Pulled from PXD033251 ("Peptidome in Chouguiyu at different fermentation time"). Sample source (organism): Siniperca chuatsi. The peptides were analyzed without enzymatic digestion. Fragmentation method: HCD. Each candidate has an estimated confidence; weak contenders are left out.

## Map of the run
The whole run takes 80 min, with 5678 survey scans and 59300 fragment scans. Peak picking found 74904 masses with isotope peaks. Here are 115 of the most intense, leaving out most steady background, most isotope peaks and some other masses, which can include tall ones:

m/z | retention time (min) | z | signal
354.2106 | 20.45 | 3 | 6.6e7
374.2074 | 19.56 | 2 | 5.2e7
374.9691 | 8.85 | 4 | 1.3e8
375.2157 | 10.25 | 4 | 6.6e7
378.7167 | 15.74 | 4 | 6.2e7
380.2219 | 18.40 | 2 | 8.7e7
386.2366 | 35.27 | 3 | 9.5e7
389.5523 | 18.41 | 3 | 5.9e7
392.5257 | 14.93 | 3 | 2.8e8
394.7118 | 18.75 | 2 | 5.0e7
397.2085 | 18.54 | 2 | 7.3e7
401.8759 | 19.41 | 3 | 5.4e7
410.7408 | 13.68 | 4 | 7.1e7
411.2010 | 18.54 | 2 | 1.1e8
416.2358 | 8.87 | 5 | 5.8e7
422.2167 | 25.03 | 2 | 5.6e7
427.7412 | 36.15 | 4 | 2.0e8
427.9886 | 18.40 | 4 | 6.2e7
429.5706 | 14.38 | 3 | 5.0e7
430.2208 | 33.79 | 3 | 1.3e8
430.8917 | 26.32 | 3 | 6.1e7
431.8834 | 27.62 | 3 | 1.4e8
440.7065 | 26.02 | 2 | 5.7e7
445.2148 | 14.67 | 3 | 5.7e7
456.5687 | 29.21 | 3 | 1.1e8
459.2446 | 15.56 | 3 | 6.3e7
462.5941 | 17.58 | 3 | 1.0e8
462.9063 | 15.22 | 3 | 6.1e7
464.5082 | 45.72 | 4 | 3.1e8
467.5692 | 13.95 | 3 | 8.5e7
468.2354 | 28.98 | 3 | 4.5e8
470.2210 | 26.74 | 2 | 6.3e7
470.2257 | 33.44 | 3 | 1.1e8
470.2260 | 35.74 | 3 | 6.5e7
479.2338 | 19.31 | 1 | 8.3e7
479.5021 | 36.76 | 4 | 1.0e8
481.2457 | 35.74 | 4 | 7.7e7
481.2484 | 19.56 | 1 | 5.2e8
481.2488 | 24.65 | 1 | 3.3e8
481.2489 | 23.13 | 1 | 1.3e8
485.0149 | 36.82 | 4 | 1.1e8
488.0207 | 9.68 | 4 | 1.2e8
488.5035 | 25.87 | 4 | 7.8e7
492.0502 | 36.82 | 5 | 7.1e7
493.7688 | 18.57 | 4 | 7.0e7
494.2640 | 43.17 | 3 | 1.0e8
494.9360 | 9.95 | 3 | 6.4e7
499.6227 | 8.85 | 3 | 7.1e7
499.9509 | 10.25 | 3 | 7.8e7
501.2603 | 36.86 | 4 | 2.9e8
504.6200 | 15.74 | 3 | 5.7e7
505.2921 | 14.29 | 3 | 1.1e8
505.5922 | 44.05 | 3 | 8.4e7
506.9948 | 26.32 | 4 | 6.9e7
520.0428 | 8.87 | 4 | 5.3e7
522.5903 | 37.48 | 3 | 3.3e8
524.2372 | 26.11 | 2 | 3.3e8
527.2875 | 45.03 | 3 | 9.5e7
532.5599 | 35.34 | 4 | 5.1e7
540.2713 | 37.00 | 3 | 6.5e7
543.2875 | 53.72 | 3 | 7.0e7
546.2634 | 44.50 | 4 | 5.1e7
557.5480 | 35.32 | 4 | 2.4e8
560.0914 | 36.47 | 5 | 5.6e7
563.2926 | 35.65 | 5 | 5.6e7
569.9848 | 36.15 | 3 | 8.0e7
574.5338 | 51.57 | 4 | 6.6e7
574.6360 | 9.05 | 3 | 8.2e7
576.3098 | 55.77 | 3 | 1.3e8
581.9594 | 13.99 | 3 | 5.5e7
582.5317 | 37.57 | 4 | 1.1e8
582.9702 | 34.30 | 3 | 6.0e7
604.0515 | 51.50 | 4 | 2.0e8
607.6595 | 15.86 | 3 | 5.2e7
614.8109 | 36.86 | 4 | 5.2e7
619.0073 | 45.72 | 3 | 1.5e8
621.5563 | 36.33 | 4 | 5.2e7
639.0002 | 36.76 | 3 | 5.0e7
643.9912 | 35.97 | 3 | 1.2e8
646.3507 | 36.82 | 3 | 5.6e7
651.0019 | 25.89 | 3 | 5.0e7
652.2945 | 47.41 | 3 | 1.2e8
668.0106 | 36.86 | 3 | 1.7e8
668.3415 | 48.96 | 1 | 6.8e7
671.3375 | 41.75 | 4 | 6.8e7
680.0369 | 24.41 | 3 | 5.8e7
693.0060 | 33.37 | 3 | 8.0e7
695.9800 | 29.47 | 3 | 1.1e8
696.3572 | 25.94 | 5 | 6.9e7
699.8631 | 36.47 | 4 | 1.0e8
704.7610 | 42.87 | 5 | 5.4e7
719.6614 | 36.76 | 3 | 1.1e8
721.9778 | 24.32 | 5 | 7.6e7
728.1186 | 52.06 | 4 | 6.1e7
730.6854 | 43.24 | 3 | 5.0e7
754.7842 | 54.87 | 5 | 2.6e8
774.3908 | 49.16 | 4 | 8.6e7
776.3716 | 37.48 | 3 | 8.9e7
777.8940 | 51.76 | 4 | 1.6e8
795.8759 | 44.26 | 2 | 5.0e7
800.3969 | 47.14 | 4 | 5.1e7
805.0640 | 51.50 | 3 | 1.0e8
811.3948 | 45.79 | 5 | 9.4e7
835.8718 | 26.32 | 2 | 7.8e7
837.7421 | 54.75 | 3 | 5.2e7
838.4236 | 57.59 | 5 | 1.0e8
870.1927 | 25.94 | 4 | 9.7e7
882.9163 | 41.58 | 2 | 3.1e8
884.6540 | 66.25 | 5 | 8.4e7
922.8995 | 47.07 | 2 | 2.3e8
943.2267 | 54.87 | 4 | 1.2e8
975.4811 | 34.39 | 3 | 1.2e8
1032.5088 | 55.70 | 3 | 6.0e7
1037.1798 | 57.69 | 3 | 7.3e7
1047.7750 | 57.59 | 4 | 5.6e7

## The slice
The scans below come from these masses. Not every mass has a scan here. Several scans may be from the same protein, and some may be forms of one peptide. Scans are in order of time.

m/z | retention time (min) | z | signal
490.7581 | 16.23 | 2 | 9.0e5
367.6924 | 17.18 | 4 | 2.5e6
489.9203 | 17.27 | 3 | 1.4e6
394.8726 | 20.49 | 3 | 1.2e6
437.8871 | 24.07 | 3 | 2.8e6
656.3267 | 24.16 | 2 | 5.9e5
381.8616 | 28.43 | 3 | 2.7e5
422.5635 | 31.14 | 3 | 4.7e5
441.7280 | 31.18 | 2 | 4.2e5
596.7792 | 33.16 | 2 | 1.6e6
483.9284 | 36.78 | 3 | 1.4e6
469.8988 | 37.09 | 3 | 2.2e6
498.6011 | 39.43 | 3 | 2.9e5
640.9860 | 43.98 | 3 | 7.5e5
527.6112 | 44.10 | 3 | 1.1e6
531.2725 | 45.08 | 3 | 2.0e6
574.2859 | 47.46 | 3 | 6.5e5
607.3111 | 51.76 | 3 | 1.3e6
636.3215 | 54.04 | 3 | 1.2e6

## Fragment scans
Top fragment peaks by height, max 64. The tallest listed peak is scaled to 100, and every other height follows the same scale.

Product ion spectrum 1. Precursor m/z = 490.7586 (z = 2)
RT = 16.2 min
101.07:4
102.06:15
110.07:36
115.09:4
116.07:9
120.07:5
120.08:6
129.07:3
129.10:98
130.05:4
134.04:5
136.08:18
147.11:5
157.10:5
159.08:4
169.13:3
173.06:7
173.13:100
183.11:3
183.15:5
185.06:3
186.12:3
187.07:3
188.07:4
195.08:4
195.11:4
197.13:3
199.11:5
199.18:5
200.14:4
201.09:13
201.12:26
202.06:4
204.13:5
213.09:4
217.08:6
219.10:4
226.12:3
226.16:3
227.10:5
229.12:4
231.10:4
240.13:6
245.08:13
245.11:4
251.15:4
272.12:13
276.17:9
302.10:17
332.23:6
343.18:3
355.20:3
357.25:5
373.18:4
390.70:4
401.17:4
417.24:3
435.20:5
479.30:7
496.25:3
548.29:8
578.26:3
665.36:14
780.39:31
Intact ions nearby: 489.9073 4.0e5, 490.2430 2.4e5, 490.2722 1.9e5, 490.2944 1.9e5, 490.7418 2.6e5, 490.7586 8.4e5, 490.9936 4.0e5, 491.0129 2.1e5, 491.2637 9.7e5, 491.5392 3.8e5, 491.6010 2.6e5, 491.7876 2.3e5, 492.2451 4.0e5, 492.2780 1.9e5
Match: SLDGEFKGK - very high, 99%
Explained peaks: 173.13 is a2 | 129.10 is y1-H2O | 780.39 is y7 | 201.12 is b2 | 302.10 is internal-DGE | 102.06 is immonium E | 665.36 is y6 | 479.30 is y4 | 332.23 is y3 | 120.08 is immonium F | 204.13 is y2 | 147.11 is y1 | 390.70 is y7^2+ | 373.18 is b4 | 183.11 is b2-H2O | 186.12 is y2-H2O

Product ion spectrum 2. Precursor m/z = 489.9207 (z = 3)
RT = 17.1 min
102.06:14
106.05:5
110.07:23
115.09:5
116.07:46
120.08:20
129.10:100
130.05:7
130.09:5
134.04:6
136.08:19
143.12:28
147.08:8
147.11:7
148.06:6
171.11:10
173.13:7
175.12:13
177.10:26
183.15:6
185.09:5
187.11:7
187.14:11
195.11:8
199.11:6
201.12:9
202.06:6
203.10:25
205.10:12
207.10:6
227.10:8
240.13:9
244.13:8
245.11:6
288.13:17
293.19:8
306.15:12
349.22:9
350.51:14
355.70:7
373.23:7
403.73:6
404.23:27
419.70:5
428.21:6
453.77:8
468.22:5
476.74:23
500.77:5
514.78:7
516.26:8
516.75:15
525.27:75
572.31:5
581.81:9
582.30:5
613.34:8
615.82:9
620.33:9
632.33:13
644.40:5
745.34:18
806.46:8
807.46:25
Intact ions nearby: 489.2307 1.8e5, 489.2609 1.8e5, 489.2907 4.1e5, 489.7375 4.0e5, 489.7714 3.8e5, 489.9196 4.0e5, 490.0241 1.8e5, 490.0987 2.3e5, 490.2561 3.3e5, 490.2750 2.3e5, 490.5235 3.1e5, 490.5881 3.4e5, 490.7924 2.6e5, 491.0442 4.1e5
Match: GFTLPPHNSRGER - very high, 99%
Explained peaks: 525.27 is y9^2+ | 177.10 is a2 | 476.74 is y8^2+ | 110.07 is immonium H | 120.08 is immonium F | 288.13 is b3-H2O | 516.75 is y9-NH3^2+ | 102.06 is immonium E | 175.12 is y1 | 632.33 is y11^2+ | 306.15 is b3 | 205.10 is b2 | 581.81 is y10^2+ | 516.26 is y9-H2O^2+ | 613.34 is b6 | 428.21 is y7^2+ | 419.70 is y7-NH3^2+ | 468.22 is y8-NH3^2+

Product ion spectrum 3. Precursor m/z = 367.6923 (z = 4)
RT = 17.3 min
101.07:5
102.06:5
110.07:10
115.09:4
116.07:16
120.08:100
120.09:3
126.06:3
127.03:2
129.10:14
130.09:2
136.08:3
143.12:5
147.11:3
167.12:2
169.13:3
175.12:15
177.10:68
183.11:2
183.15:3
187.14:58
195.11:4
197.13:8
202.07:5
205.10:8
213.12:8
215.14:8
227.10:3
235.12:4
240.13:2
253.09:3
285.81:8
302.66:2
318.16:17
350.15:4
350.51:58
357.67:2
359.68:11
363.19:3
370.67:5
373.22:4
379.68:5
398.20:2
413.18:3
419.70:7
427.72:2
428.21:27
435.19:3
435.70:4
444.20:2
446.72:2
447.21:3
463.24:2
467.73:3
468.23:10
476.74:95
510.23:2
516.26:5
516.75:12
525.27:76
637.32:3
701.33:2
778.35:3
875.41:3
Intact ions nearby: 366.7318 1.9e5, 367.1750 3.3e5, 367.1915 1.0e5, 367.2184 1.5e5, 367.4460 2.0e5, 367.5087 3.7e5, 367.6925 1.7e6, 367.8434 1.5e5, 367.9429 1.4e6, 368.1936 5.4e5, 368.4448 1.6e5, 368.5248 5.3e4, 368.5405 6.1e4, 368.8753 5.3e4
The same neutral mass as scan 2, in a different charge state and at about the same time. Recurring here: scan 2's b2, y1, y7^2+, y8^2+ and y9^2+.
Match: GFTLPPHNSRGER - very high, 99%
Explained peaks: 120.08 is immonium F | 476.74 is y8^2+ | 525.27 is y9^2+ | 177.10 is a2 | 350.51 is y9^3+ | 187.14 is internal-TL-CO | 428.21 is y7^2+ | 318.16 is y8^3+ | 175.12 is y1 | 516.75 is y9-NH3^2+ | 359.68 is y6^2+ | 110.07 is immonium H | 468.23 is y8-NH3^2+ | 205.10 is b2 | 215.14 is internal-TL | 197.13 is internal-TL-H2O | 285.81 is y7^3+ | 419.70 is y7-NH3^2+ | 516.26 is y9-H2O^2+ | 102.06 is immonium E | 235.12 is internal-PH | 195.11 is internal-PP | 363.19 is parent-H2O^4+ | 467.73 is y8-H2O^2+ | 701.33 is y6-NH3 | 302.66 is y5^2+ | 167.12 is internal-PP-CO

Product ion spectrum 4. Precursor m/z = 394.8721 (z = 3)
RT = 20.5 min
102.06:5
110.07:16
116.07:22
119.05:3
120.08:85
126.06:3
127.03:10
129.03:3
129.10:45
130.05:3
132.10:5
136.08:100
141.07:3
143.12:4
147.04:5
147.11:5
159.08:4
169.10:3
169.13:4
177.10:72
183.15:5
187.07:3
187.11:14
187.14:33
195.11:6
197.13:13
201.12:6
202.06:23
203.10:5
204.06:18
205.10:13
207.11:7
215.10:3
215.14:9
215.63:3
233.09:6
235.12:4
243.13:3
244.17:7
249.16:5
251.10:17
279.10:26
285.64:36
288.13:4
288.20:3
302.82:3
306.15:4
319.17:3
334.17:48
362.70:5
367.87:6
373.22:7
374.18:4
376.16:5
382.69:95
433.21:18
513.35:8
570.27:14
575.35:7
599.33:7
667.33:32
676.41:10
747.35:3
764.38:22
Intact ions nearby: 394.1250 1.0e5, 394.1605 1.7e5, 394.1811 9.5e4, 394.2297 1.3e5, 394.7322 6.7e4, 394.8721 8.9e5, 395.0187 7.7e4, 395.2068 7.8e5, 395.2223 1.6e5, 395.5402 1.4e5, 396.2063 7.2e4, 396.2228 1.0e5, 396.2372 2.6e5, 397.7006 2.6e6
Relative to scan 3, the neutral mass is about 285.15 Da lighter. Recurring here: scan 3's b2. Shifted by that mass, divided by the ion's charge: scan 3's y7^2+ to 285.64 (y5^2+ here), y8^2+ to 334.17 (y6^2+ here), y9^2+ to 382.69 (y7^2+ here).
Match: GFTLPPHNSRG - very high, 99%
Explained peaks: 382.69 is y7^2+ | 120.08 is immonium F | 177.10 is a2 | 334.17 is y6^2+ | 285.64 is y5^2+ | 187.14 is internal-TL-CO | 667.33 is y6 | 764.38 is y7 | 433.21 is y4 | 110.07 is immonium H | 570.27 is y5 | 205.10 is b2 | 197.13 is internal-TL-H2O | 215.14 is internal-TL | 195.11 is internal-PP | 235.12 is internal-PH | 374.18 is y7-NH3^2+ | 288.13 is b3-H2O | 306.15 is b3 | 319.17 is y3 | 747.35 is y7-NH3

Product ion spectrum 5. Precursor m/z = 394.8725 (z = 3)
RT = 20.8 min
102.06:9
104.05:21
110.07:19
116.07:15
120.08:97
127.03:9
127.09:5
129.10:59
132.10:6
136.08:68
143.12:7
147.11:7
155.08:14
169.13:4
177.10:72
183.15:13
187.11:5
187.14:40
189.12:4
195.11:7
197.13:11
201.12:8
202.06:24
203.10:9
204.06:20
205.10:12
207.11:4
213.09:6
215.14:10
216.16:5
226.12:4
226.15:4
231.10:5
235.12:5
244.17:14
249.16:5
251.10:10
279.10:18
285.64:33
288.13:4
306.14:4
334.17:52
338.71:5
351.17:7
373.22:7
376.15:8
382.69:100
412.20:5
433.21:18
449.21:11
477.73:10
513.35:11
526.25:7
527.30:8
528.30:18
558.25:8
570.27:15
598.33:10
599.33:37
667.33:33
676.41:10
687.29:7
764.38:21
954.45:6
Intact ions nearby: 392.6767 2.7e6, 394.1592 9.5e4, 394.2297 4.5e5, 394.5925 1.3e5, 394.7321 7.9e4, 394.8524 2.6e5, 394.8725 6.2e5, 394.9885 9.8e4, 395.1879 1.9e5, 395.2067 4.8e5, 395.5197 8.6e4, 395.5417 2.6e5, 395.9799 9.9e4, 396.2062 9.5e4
Same precursor as scan 4 and at about the same time. Shared peaks include scan 4's b3, y4, y5, y5^2+, y6, y6^2+, y7 and y7^2+.
Match: GFTLPPHNSRG - very high, 99%
Explained peaks: 382.69 is y7^2+ | 120.08 is immonium F | 177.10 is a2 | 334.17 is y6^2+ | 187.14 is internal-TL-CO | 285.64 is y5^2+ | 667.33 is y6 | 764.38 is y7 | 110.07 is immonium H | 433.21 is y4 | 570.27 is y5 | 205.10 is b2 | 197.13 is internal-TL-H2O | 215.14 is internal-TL | 195.11 is internal-PP | 235.12 is internal-PH | 288.13 is b3-H2O | 306.14 is b3

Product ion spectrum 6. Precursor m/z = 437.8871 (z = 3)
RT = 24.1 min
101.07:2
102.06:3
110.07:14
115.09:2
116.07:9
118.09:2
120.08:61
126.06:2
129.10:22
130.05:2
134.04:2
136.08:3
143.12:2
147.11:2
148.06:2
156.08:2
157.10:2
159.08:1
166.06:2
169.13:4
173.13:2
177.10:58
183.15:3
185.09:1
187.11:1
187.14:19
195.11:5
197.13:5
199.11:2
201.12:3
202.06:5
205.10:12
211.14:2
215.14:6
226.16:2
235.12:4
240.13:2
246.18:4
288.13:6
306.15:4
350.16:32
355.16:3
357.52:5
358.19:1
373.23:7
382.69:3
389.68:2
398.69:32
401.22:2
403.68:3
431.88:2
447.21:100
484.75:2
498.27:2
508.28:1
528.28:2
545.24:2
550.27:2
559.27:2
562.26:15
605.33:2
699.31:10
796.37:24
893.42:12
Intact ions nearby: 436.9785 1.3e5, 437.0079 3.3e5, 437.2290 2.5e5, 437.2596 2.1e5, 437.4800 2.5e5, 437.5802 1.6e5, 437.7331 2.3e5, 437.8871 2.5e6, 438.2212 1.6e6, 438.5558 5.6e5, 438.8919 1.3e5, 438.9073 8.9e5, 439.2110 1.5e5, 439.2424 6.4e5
Compared with scan 5, this peptide measures about 129.04 Da heavier. The peaks in common include that scan's b2 and b3. Moved by the same mass, divided by the ion's charge: that scan's y4 to 562.26 (y5 here), y5 to 699.31 (y6 here), y5^2+ to 350.16 (y6^2+ here), y6 to 796.37 (y7 here), y6^2+ to 398.69 (y7^2+ here).
Match: GFTLPPHNSRGE - very high, 99%
Explained peaks: 447.21 is y8^2+ | 120.08 is immonium F | 177.10 is a2 | 398.69 is y7^2+ | 350.16 is y6^2+ | 796.37 is y7 | 187.14 is internal-TL-CO | 562.26 is y5 | 110.07 is immonium H | 893.42 is y8 | 205.10 is b2 | 699.31 is y6 | 288.13 is b3-H2O | 215.14 is internal-TL | 197.13 is internal-TL-H2O | 195.11 is internal-PP | 306.15 is b3 | 235.12 is internal-PH | 183.15 is internal-LP-CO | 102.06 is immonium E | 211.14 is internal-LP | 401.22 is b4-H2O | 431.88 is parent-H2O^3+ | 148.06 is y1 | 389.68 is y7-H2O^2+ | 498.27 is b5-H2O | 130.05 is y1-H2O

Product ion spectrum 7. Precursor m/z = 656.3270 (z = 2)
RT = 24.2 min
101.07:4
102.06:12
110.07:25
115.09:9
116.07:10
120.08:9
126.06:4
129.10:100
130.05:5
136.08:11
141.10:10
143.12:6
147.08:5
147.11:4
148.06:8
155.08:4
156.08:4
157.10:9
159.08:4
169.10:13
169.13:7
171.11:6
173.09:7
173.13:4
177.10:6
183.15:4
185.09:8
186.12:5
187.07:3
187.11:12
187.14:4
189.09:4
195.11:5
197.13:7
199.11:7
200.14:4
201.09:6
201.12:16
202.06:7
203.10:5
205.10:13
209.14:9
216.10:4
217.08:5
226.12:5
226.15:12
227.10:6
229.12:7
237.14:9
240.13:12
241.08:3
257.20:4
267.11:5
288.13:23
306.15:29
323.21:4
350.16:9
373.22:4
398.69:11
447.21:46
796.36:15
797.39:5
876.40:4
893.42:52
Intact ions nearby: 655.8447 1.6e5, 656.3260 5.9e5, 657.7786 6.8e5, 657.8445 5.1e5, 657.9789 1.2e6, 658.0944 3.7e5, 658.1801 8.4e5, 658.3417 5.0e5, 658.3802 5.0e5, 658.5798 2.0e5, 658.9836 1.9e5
Same neutral mass as scan 6, at another charge and at about the same time. Recurring here: scan 6's b2, b3, y1, y6^2+, y7, y7^2+, y8 and y8^2+.
Match: GFTLPPHNSRGE - very high, 99%
Explained peaks: 893.42 is y8 | 447.21 is y8^2+ | 306.15 is b3 | 110.07 is immonium H | 288.13 is b3-H2O | 796.36 is y7 | 205.10 is b2 | 102.06 is immonium E | 398.69 is y7^2+ | 120.08 is immonium F | 350.16 is y6^2+ | 148.06 is y1 | 177.10 is a2 | 130.05 is y1-H2O | 876.40 is y8-NH3 | 187.07 is y2-H2O

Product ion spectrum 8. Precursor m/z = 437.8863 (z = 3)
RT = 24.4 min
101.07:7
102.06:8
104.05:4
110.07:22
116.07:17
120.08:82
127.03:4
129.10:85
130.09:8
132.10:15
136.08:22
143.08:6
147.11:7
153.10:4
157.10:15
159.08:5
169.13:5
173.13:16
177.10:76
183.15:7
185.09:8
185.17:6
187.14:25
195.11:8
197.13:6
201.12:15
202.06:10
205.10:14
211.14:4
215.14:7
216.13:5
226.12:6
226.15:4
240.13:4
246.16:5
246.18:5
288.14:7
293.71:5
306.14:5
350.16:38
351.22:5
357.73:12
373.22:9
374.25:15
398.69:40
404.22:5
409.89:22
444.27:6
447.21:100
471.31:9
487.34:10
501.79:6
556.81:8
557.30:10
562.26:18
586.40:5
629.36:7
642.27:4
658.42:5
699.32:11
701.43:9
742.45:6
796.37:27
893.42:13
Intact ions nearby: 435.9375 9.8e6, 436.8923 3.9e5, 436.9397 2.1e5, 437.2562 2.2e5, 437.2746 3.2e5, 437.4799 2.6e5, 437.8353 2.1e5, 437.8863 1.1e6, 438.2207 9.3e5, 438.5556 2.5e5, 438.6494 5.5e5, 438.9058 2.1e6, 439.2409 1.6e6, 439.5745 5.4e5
Same neutral mass as scan 7, at another charge and at about the same time. Recurring here: that scan's b2, b3, y6^2+, y7, y7^2+, y8 and y8^2+.
Match: GFTLPPHNSRGE - very high, 99%
Explained peaks: 447.21 is y8^2+ | 120.08 is immonium F | 177.10 is a2 | 398.69 is y7^2+ | 350.16 is y6^2+ | 796.37 is y7 | 187.14 is internal-TL-CO | 110.07 is immonium H | 562.26 is y5 | 205.10 is b2 | 893.42 is y8 | 699.32 is y6 | 195.11 is internal-PP | 102.06 is immonium E | 215.14 is internal-TL | 183.15 is internal-LP-CO | 288.14 is b3-H2O | 197.13 is internal-TL-H2O | 306.14 is b3 | 211.14 is internal-LP

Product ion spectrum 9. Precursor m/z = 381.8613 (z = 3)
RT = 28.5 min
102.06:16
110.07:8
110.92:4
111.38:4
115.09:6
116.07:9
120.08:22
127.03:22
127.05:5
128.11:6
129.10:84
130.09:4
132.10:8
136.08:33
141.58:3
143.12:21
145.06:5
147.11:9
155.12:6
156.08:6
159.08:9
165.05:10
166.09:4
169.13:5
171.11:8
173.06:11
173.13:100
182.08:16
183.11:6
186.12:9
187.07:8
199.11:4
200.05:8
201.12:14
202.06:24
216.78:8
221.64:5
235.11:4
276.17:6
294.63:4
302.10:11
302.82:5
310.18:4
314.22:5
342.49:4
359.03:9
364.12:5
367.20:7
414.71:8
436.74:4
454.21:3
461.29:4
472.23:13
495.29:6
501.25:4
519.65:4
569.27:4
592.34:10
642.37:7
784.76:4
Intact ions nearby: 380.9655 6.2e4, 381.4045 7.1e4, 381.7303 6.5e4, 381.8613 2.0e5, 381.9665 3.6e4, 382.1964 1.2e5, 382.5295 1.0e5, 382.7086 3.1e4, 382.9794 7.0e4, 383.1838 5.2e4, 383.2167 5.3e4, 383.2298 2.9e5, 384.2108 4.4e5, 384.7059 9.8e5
Compared with scan 1, this peptide measures about 163.06 Da heavier. The peaks in common include that scan's b2. Shifted by that mass, divided by the ion's charge: scan 1's y1 to 310.18 (y2 here), y2 to 367.20 (y3 here), y3 to 495.29 (y4 here), y4 to 642.37 (y5 here), y7^2+ to 472.23 (y8^2+ here).
Match: SLDGEFKGKY - very high, 99%
Explained peaks: 173.13 is a2 | 136.08 is immonium Y | 120.08 is immonium F | 182.08 is y1 | 102.06 is immonium E | 201.12 is b2 | 472.23 is y8^2+ | 302.10 is internal-DGE | 414.71 is y7^2+ | 367.20 is y3 | 642.37 is y5 | 183.11 is b2-H2O | 495.29 is y4 | 314.22 is internal-KGK | 310.18 is y2

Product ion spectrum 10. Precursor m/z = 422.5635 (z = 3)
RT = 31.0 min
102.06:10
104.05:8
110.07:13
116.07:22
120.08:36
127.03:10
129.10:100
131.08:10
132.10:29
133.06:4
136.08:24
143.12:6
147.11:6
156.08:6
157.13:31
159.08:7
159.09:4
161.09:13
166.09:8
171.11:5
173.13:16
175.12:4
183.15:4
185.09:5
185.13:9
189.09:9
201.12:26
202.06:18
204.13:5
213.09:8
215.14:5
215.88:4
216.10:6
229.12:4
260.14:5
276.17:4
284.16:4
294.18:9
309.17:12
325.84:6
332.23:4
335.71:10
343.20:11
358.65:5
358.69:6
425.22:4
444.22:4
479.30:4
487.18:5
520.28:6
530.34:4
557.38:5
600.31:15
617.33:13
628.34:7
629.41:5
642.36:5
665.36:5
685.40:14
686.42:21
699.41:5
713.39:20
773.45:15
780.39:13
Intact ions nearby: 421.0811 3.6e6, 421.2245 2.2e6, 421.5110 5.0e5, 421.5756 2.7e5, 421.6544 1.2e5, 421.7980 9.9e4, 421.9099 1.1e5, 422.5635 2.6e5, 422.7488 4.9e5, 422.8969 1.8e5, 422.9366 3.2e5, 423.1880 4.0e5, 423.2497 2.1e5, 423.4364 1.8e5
Relative to scan 1, the neutral mass is about 285.17 Da heavier. The peaks in common include scan 1's y1, y2, y3, y4, y6 and y7.
Match: ALTSLDGEFKGK - very high, 99%
Explained peaks: 129.10 is y1-H2O | 120.08 is immonium F | 157.13 is a2 | 780.39 is y7 | 102.06 is immonium E | 185.13 is b2 | 147.11 is y1 | 665.36 is y6 | 204.13 is y2 | 479.30 is y4 | 332.23 is y3

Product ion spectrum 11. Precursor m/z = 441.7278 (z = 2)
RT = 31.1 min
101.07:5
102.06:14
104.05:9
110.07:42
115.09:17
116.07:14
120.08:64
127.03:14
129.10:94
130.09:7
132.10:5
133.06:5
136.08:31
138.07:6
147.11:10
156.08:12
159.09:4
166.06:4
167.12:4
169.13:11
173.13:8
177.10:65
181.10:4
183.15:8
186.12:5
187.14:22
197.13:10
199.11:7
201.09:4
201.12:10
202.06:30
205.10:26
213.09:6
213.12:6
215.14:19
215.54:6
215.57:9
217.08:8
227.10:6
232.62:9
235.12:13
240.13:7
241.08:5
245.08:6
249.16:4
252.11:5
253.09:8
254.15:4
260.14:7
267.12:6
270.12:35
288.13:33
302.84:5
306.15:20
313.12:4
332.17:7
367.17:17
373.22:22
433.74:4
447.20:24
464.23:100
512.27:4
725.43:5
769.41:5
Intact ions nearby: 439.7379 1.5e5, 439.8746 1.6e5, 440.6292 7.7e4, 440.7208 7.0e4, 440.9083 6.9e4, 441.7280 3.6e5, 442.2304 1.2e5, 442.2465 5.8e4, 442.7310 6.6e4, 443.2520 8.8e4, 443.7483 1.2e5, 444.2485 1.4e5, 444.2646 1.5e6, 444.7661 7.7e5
Compared with scan 4, the neutral mass is about 300.15 Da lighter. The peaks in common include scan 4's b2 and b3. Shifted by that mass, divided by the ion's charge: that scan's y4 to 133.06 (y1 here), y5 to 270.12 (y2 here), y6 to 367.17 (y3 here), y7 to 464.23 (y4 here), y7^2+ to 232.62 (y4^2+ here).
Match: GFTLPPHN - very high, 99%
Explained peaks: 464.23 is y4 | 177.10 is a2 | 120.08 is immonium F | 110.07 is immonium H | 270.12 is y2 | 288.13 is b3-H2O | 205.10 is b2 | 447.20 is y4-NH3 | 187.14 is internal-TL-CO | 306.15 is b3 | 215.14 is internal-TL | 367.17 is y3 | 235.12 is internal-PH | 197.13 is internal-TL-H2O | 232.62 is y4^2+ | 253.09 is y2-NH3 | 332.17 is internal-PPH | 252.11 is y2-H2O | 133.06 is y1

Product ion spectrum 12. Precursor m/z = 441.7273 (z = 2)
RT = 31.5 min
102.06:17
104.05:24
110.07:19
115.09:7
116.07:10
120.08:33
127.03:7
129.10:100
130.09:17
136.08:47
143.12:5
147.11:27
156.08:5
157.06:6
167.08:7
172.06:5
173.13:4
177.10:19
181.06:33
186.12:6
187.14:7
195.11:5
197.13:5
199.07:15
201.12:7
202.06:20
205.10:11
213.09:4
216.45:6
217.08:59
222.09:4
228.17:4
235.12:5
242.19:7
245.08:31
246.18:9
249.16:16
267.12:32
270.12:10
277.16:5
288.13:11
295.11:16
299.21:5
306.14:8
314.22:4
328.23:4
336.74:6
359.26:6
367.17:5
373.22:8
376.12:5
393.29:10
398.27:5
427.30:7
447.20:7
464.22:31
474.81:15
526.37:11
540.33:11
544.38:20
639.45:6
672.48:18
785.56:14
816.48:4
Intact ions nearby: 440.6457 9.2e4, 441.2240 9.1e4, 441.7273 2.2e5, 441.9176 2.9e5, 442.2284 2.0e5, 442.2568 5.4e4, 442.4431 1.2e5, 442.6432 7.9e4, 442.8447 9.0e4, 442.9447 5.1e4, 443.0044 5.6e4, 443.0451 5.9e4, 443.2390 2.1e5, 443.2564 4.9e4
The same precursor as scan 11 and at about the same time. Recurring here: scan 11's b2, b3, y2, y3 and y4.
Match: GFTLPPHN - very high, 98%
Explained peaks: 120.08 is immonium F | 464.22 is y4 | 177.10 is a2 | 110.07 is immonium H | 205.10 is b2 | 288.13 is b3-H2O | 270.12 is y2 | 306.14 is b3 | 447.20 is y4-NH3 | 367.17 is y3

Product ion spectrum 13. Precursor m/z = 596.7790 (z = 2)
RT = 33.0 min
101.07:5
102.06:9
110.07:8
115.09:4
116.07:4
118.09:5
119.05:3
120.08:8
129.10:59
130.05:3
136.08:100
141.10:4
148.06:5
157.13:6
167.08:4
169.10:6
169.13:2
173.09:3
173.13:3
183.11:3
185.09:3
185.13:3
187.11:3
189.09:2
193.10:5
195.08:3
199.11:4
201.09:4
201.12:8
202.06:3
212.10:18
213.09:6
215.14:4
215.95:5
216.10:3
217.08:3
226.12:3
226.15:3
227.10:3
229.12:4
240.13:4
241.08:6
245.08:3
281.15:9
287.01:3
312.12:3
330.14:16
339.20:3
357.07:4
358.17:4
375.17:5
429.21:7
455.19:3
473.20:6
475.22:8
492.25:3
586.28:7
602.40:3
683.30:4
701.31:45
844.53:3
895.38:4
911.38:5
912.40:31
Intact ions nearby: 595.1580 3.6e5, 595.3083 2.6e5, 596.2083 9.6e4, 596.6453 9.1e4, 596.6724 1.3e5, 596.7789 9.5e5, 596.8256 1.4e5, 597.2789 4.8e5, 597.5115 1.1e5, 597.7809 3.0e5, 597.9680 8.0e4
Match: KGGDDLDPNYV - very high, 99%
Explained peaks: 136.08 is immonium Y | 701.31 is b7 | 912.40 is b9 | 212.10 is internal-PN | 281.15 is y2 | 201.12 is internal-DL-CO | 475.22 is y4-NH3 | 586.28 is b6 | 473.20 is b5 | 213.09 is internal-DP | 169.10 is b2-NH3 | 118.09 is y1 | 375.17 is internal-PNY | 895.38 is b9-NH3 | 358.17 is b4 | 683.30 is b7-H2O | 229.12 is internal-DL | 185.09 is internal-DP-CO | 455.19 is b5-H2O | 492.25 is y4 | 226.12 is b3-NH3

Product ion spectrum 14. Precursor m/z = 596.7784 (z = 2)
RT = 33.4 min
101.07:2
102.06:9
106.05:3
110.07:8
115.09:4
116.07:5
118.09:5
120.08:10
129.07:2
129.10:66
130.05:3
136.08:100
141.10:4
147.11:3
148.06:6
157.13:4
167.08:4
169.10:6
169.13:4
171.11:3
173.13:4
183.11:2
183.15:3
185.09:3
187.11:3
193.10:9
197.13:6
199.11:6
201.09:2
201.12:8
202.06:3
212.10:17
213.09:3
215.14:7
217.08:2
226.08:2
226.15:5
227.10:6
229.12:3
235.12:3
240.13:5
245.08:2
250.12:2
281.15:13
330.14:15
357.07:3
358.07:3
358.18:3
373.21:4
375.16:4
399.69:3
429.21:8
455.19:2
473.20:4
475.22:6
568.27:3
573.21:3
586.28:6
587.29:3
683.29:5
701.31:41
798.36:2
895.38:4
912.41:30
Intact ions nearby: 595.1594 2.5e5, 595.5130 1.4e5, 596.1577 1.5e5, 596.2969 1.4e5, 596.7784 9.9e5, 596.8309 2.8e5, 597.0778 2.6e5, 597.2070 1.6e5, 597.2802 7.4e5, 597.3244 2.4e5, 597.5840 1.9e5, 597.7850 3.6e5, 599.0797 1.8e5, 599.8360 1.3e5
The same precursor as scan 13 and at about the same time. Recurring here: that scan's b4, b5, b6, b7, b9, y1 and y2.
Match: KGGDDLDPNYV - very high, 99%
Explained peaks: 136.08 is immonium Y | 701.31 is b7 | 912.41 is b9 | 212.10 is internal-PN | 281.15 is y2 | 201.12 is internal-DL-CO | 169.10 is b2-NH3 | 475.22 is y4-NH3 | 586.28 is b6 | 118.09 is y1 | 683.29 is b7-H2O | 473.20 is b5 | 375.16 is internal-PNY | 895.38 is b9-NH3 | 229.12 is internal-DL | 185.09 is internal-DP-CO | 358.18 is b4 | 213.09 is internal-DP | 568.27 is b6-H2O | 399.69 is b8^2+ | 798.36 is b8 | 455.19 is b5-H2O

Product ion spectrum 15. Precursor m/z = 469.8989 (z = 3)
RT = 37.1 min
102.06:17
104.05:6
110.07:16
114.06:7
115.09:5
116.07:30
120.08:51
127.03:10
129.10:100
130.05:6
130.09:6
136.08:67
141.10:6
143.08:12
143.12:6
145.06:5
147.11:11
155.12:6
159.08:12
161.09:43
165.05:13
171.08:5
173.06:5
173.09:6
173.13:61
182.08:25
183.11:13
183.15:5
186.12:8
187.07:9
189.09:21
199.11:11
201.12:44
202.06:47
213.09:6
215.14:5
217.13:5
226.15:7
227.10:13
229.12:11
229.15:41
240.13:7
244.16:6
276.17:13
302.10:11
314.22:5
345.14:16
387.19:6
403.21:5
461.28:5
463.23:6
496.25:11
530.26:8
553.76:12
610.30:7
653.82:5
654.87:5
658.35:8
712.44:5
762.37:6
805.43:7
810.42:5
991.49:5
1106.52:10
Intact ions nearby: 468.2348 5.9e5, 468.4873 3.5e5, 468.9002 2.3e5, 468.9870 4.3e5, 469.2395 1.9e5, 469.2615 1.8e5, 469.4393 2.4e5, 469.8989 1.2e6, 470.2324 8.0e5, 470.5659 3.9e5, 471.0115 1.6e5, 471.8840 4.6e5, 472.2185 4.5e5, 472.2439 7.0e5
Match: TSLDGEFKGKYY - very high, 99%
Explained peaks: 136.08 is immonium Y | 120.08 is immonium F | 161.09 is a2 | 182.08 is y1 | 189.09 is b2 | 102.06 is immonium E | 345.14 is y2 | 553.76 is y9^2+ | 302.10 is internal-DGE | 496.25 is y8^2+ | 1106.52 is y9 | 658.35 is y5 | 530.26 is y4 | 610.30 is y10^2+ | 805.43 is y6 | 314.22 is internal-KGK | 991.49 is y8 | 403.21 is y6^2+ | 653.82 is y11^2+ | 171.08 is b2-H2O

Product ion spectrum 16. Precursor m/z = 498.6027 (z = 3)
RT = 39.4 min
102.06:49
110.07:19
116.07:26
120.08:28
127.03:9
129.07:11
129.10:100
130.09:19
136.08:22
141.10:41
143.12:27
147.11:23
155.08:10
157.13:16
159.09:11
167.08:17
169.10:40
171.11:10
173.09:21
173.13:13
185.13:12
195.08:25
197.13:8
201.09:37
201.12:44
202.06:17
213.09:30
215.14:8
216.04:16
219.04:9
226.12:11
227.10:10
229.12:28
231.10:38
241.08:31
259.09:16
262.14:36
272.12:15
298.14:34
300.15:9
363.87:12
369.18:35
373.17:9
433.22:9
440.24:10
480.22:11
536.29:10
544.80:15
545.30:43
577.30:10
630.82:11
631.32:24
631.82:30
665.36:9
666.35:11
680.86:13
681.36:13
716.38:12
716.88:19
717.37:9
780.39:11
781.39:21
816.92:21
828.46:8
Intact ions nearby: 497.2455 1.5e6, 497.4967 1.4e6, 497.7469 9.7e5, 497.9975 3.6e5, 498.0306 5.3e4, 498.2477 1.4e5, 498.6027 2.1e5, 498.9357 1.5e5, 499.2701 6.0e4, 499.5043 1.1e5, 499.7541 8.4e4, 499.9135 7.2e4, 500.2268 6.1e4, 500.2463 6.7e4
Against scan 10, this peptide measures about 228.12 Da heavier. The peaks in common include scan 10's y1, y6 and y7.
Match: VEALTSLDGEFKGK - high, 90%
Explained peaks: 129.10 is y1-H2O | 102.06 is immonium E | 201.12 is a2 | 229.12 is b2 | 120.08 is immonium F | 147.11 is y1 | 130.09 is y1-NH3 | 780.39 is y7 | 665.36 is y6 | 300.15 is b3

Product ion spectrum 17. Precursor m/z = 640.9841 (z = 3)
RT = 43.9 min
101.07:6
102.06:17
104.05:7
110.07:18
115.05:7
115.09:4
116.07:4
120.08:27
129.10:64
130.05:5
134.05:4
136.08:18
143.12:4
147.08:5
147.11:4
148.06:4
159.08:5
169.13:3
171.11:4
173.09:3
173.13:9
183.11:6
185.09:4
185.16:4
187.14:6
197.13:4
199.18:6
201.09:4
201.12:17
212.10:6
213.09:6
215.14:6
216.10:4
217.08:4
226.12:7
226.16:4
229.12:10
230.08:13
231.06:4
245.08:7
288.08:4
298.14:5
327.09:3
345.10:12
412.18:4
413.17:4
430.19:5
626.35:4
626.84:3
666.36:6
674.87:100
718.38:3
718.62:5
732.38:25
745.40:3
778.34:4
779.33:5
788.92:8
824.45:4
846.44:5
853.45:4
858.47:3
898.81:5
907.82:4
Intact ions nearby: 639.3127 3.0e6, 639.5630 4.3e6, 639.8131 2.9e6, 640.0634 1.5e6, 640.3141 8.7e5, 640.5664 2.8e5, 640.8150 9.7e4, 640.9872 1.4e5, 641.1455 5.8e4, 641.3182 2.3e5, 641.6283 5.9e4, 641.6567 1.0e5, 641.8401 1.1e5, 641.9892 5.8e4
Match: GGDDLDPNYVLSSRVRTG - high, 90%
Explained peaks: 674.87 is y12^2+ | 732.38 is y13^2+ | 136.08 is immonium Y | 230.08 is b3 | 345.10 is b4 | 788.92 is y14^2+ | 115.05 is b2 | 666.36 is y12-NH3^2+ | 159.08 is y2-H2O | 846.44 is y15^2+ | 288.08 is internal-GDD | 626.35 is y11^2+ | 327.09 is b4-H2O | 745.40 is y7-NH3

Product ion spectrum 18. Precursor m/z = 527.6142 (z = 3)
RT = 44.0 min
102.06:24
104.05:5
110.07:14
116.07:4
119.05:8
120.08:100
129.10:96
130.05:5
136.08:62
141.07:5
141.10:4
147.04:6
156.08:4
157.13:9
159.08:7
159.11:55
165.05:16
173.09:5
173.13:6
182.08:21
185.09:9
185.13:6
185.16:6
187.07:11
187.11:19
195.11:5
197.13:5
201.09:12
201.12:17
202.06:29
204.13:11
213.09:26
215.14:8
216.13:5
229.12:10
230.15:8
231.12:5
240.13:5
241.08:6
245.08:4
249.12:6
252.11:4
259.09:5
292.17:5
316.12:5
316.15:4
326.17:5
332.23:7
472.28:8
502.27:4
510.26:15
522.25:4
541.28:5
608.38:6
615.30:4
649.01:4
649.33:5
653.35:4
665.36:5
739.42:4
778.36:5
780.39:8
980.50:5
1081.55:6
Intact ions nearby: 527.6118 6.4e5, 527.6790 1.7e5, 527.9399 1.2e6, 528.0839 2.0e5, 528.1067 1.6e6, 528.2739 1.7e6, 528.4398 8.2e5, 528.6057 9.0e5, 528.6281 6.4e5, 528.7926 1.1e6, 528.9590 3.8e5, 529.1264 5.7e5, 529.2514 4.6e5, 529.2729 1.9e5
Against scan 16, the neutral mass is about 87.03 Da heavier. Recurring here: scan 16's y6 and y7. Moved by the same mass: that scan's b2 to 316.15 (b3 here).
Match: SVEALTSLDGEFKGK - very high, 99%
Explained peaks: 120.08 is immonium F | 129.10 is y1-H2O | 159.11 is a2 | 102.06 is immonium E | 187.11 is b2 | 204.13 is y2 | 780.39 is y7 | 332.23 is y3 | 1081.55 is y10 | 541.28 is y10^2+ | 980.50 is y9 | 665.36 is y6 | 316.15 is b3

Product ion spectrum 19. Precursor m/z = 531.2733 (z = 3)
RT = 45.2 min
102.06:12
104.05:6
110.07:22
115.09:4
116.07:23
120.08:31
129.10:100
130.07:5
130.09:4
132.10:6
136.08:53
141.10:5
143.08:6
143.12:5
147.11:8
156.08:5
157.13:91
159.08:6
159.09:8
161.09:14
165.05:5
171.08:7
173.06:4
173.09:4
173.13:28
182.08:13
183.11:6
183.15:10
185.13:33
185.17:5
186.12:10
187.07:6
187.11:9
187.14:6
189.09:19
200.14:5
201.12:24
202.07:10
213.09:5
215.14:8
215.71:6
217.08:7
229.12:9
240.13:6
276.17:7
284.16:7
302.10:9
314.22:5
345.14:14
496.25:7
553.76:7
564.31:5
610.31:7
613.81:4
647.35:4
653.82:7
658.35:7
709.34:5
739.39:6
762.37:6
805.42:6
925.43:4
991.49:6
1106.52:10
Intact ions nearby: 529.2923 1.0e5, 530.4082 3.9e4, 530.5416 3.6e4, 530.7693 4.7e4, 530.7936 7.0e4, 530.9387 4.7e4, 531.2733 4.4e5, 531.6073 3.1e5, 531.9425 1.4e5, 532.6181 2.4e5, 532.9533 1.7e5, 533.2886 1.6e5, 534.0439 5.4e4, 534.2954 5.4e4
Compared with scan 15, the neutral mass is about 184.12 Da heavier. Shared peaks include that scan's y2, y6, y8, y8^2+, y9, y9^2+, y10^2+ and y11^2+.
Match: ALTSLDGEFKGKYY - very high, 99%
Explained peaks: 157.13 is a2 | 136.08 is immonium Y | 185.13 is b2 | 120.08 is immonium F | 345.14 is y2 | 182.08 is y1 | 102.06 is immonium E | 1106.52 is y9 | 302.10 is internal-DGE | 610.31 is y10^2+ | 553.76 is y9^2+ | 653.82 is y11^2+ | 496.25 is y8^2+ | 805.42 is y6 | 991.49 is y8 | 314.22 is internal-KGK

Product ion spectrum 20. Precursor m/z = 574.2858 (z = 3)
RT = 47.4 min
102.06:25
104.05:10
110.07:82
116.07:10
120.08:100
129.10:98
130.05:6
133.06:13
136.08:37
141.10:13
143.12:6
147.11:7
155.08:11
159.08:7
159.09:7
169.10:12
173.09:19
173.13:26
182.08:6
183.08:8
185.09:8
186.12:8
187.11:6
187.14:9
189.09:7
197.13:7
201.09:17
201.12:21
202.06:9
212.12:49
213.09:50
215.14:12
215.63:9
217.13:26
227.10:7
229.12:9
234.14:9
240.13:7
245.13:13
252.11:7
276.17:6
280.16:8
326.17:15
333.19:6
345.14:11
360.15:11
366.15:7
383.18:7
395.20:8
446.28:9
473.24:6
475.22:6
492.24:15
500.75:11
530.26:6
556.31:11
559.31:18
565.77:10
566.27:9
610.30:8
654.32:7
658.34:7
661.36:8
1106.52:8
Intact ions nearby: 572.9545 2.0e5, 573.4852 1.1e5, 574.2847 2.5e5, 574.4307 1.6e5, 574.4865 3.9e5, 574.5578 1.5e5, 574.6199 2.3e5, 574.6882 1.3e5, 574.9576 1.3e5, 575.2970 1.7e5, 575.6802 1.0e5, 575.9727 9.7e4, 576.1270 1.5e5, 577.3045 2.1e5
Compared with scan 19, this peptide measures about 129.04 Da heavier. Shared peaks include scan 19's y1, y2, y9 and y10^2+.
Match: EALTSLDGEFKGKYY - very high, 99%
Explained peaks: 120.08 is immonium F | 136.08 is immonium Y | 102.06 is a1 | 173.09 is a2 | 201.09 is b2 | 345.14 is y2 | 183.08 is b2-H2O | 610.30 is y10^2+ | 1106.52 is y9 | 658.34 is y5 | 182.08 is y1 | 473.24 is y3 | 530.26 is y4

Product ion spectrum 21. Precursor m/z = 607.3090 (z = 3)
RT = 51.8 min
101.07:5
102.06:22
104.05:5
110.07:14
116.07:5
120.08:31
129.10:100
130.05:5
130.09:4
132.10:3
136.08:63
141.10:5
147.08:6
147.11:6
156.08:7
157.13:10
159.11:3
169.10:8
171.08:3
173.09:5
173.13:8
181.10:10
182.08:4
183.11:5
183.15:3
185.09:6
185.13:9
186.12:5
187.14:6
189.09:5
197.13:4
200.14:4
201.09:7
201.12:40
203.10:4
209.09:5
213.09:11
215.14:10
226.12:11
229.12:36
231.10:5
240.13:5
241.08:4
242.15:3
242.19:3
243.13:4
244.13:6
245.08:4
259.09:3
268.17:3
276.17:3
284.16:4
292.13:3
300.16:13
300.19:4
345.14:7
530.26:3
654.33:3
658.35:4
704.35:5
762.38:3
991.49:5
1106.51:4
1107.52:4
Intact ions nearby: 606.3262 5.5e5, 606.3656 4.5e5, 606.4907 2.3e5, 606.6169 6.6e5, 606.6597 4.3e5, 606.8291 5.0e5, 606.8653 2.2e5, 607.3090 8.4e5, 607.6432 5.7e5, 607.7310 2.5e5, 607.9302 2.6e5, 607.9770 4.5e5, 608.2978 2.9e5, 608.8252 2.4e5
Compared with scan 20, the neutral mass is about 99.07 Da heavier. Shared peaks include that scan's y1, y2, y4, y5 and y9. Shifted by that mass: scan 20's b2 to 300.16 (b3 here).
Match: VEALTSLDGEFKGKYY - very high, 99%
Explained peaks: 136.08 is immonium Y | 201.12 is a2 | 229.12 is b2 | 120.08 is immonium F | 102.06 is immonium E | 300.16 is b3 | 345.14 is y2 | 991.49 is y8 | 704.35 is y12^2+ | 658.35 is y5 | 1107.52 is y9 M+1 | 1106.51 is y9 | 182.08 is y1 | 530.26 is y4

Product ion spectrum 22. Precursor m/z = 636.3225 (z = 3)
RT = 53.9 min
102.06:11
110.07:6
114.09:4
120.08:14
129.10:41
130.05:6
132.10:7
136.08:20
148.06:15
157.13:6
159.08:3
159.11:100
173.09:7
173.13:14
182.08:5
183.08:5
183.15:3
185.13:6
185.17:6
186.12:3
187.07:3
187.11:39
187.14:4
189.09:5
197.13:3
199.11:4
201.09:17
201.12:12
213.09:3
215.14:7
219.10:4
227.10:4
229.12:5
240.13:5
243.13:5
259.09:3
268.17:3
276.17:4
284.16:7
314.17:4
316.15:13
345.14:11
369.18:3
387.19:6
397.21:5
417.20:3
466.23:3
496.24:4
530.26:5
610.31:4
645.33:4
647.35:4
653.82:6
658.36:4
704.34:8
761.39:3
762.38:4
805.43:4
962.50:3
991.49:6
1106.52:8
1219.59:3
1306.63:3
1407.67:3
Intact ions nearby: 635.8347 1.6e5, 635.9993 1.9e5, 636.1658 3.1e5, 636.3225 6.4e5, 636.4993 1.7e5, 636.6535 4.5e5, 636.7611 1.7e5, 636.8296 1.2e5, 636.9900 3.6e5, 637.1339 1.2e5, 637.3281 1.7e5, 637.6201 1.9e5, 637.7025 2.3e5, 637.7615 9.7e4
Relative to scan 21, the neutral mass is about 87.04 Da heavier. The peaks in common include that scan's y1, y2, y4, y5, y8, y9 and y12^2+. Moved by the same mass: scan 21's b2 to 316.15 (b3 here), b3 to 387.19 (b4 here).
Match: SVEALTSLDGEFKGKYY - very high, 99%
Explained peaks: 159.11 is a2 | 187.11 is b2 | 136.08 is immonium Y | 201.09 is internal-EA | 173.13 is internal-SL-CO | 120.08 is immonium F | 316.15 is b3 | 201.12 is internal-SL | 102.06 is immonium E | 345.14 is y2 | 1106.52 is y9 | 704.34 is y12^2+ | 215.14 is internal-LT | 173.09 is internal-EA-CO | 387.19 is b4 | 991.49 is y8 | 653.82 is y11^2+ | 157.13 is internal-AL-CO | 185.13 is internal-AL | 182.08 is y1 | 189.09 is internal-TS | 530.26 is y4 | 183.08 is internal-EA-H2O | 229.12 is internal-VE | 610.31 is y10^2+ | 187.14 is internal-LT-CO | 314.17 is internal-EAL | 658.36 is y5 | 805.43 is y6 | 496.24 is y8^2+ | 276.17 is internal-FK | 417.20 is internal-TSLD | 186.12 is internal-KG | 197.13 is internal-LT-H2O | 1407.67 is y12 | 187.07 is internal-GE | 1306.63 is y11 | 369.18 is b4-H2O | 1219.59 is y10 | 159.08 is internal-GE-CO

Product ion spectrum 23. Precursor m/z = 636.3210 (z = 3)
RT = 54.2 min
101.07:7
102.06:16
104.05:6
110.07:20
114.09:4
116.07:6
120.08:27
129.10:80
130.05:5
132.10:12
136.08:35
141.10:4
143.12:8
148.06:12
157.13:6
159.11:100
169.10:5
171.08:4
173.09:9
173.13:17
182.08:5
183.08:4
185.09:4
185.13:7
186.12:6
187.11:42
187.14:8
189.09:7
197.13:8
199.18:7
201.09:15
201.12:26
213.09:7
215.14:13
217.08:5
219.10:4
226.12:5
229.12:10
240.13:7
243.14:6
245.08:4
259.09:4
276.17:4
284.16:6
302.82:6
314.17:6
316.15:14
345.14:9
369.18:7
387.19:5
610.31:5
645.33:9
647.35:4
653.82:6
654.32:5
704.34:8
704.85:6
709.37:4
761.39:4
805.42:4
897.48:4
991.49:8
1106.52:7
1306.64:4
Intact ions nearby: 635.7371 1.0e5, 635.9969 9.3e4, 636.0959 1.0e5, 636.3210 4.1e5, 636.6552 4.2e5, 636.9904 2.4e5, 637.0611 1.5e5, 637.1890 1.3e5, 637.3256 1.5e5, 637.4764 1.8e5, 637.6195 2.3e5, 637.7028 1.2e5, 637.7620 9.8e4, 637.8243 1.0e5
The same precursor as scan 22 and at about the same time. Recurring here: that scan's y2, y6, y8, y9, y10^2+, y11, y11^2+ and y12^2+.
Match: SVEALTSLDGEFKGKYY - very high, 99%
Explained peaks: 159.11 is a2 | 187.11 is b2 | 136.08 is immonium Y | 120.08 is immonium F | 201.12 is internal-SL | 173.13 is internal-SL-CO | 102.06 is immonium E | 201.09 is internal-EA | 316.15 is b3 | 215.14 is internal-LT | 229.12 is internal-VE | 173.09 is internal-EA-CO | 345.14 is y2 | 704.34 is y12^2+ | 991.49 is y8 | 187.14 is internal-LT-CO | 197.13 is internal-LT-H2O | 185.13 is internal-AL | 1106.52 is y9 | 369.18 is b4-H2O | 189.09 is internal-TS | 653.82 is y11^2+ | 186.12 is internal-KG | 157.13 is internal-AL-CO | 314.17 is internal-EAL | 387.19 is b4 | 610.31 is y10^2+ | 169.10 is b2-H2O | 182.08 is y1 | 183.08 is internal-EA-H2O | 171.08 is internal-TS-H2O | 1306.64 is y11 | 805.42 is y6 | 276.17 is internal-FK

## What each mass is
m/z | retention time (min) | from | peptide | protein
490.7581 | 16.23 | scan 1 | SLDGEFKGK | creatine kinase (C7ASM1)
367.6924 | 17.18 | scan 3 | GFTLPPHNSRGER | creatine kinase (C7ASM1)
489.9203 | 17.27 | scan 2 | GFTLPPHNSRGER | creatine kinase (C7ASM1)
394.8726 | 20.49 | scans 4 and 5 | GFTLPPHNSRG | creatine kinase (C7ASM1)
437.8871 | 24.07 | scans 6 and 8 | GFTLPPHNSRGE | creatine kinase (C7ASM1)
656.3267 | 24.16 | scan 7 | GFTLPPHNSRGE | creatine kinase (C7ASM1)
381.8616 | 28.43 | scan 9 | SLDGEFKGKY | creatine kinase (C7ASM1)
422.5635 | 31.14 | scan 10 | ALTSLDGEFKGK | creatine kinase (C7ASM1)
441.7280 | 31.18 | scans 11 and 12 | GFTLPPHN | creatine kinase (C7ASM1)
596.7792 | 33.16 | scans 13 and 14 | KGGDDLDPNYV | creatine kinase (C7ASM1)
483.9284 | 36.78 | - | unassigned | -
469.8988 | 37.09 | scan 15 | TSLDGEFKGKYY | creatine kinase (C7ASM1)
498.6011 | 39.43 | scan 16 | VEALTSLDGEFKGK | creatine kinase (C7ASM1)
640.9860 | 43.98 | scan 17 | GGDDLDPNYVLSSRVRTG | creatine kinase (C7ASM1)
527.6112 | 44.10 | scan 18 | SVEALTSLDGEFKGK | creatine kinase (C7ASM1)
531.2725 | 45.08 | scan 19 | ALTSLDGEFKGKYY | creatine kinase (C7ASM1)
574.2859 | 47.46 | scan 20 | EALTSLDGEFKGKYY | creatine kinase (C7ASM1)
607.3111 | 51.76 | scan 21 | VEALTSLDGEFKGKYY | creatine kinase (C7ASM1)
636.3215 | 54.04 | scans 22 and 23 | SVEALTSLDGEFKGKYY | creatine kinase (C7ASM1)

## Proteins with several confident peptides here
- Scans 1, 2, 3, 4, 5, 6, 7, 8, 9, 10, 11, 12, 13, 14, 15, 16, 17, 18, 19, 20, 21, 22 and 23: 16 peptides of creatine kinase (C7ASM1, Siniperca chuatsi). These scans cover residues 116-134, 139-151 and 158-174 of its 381 residues.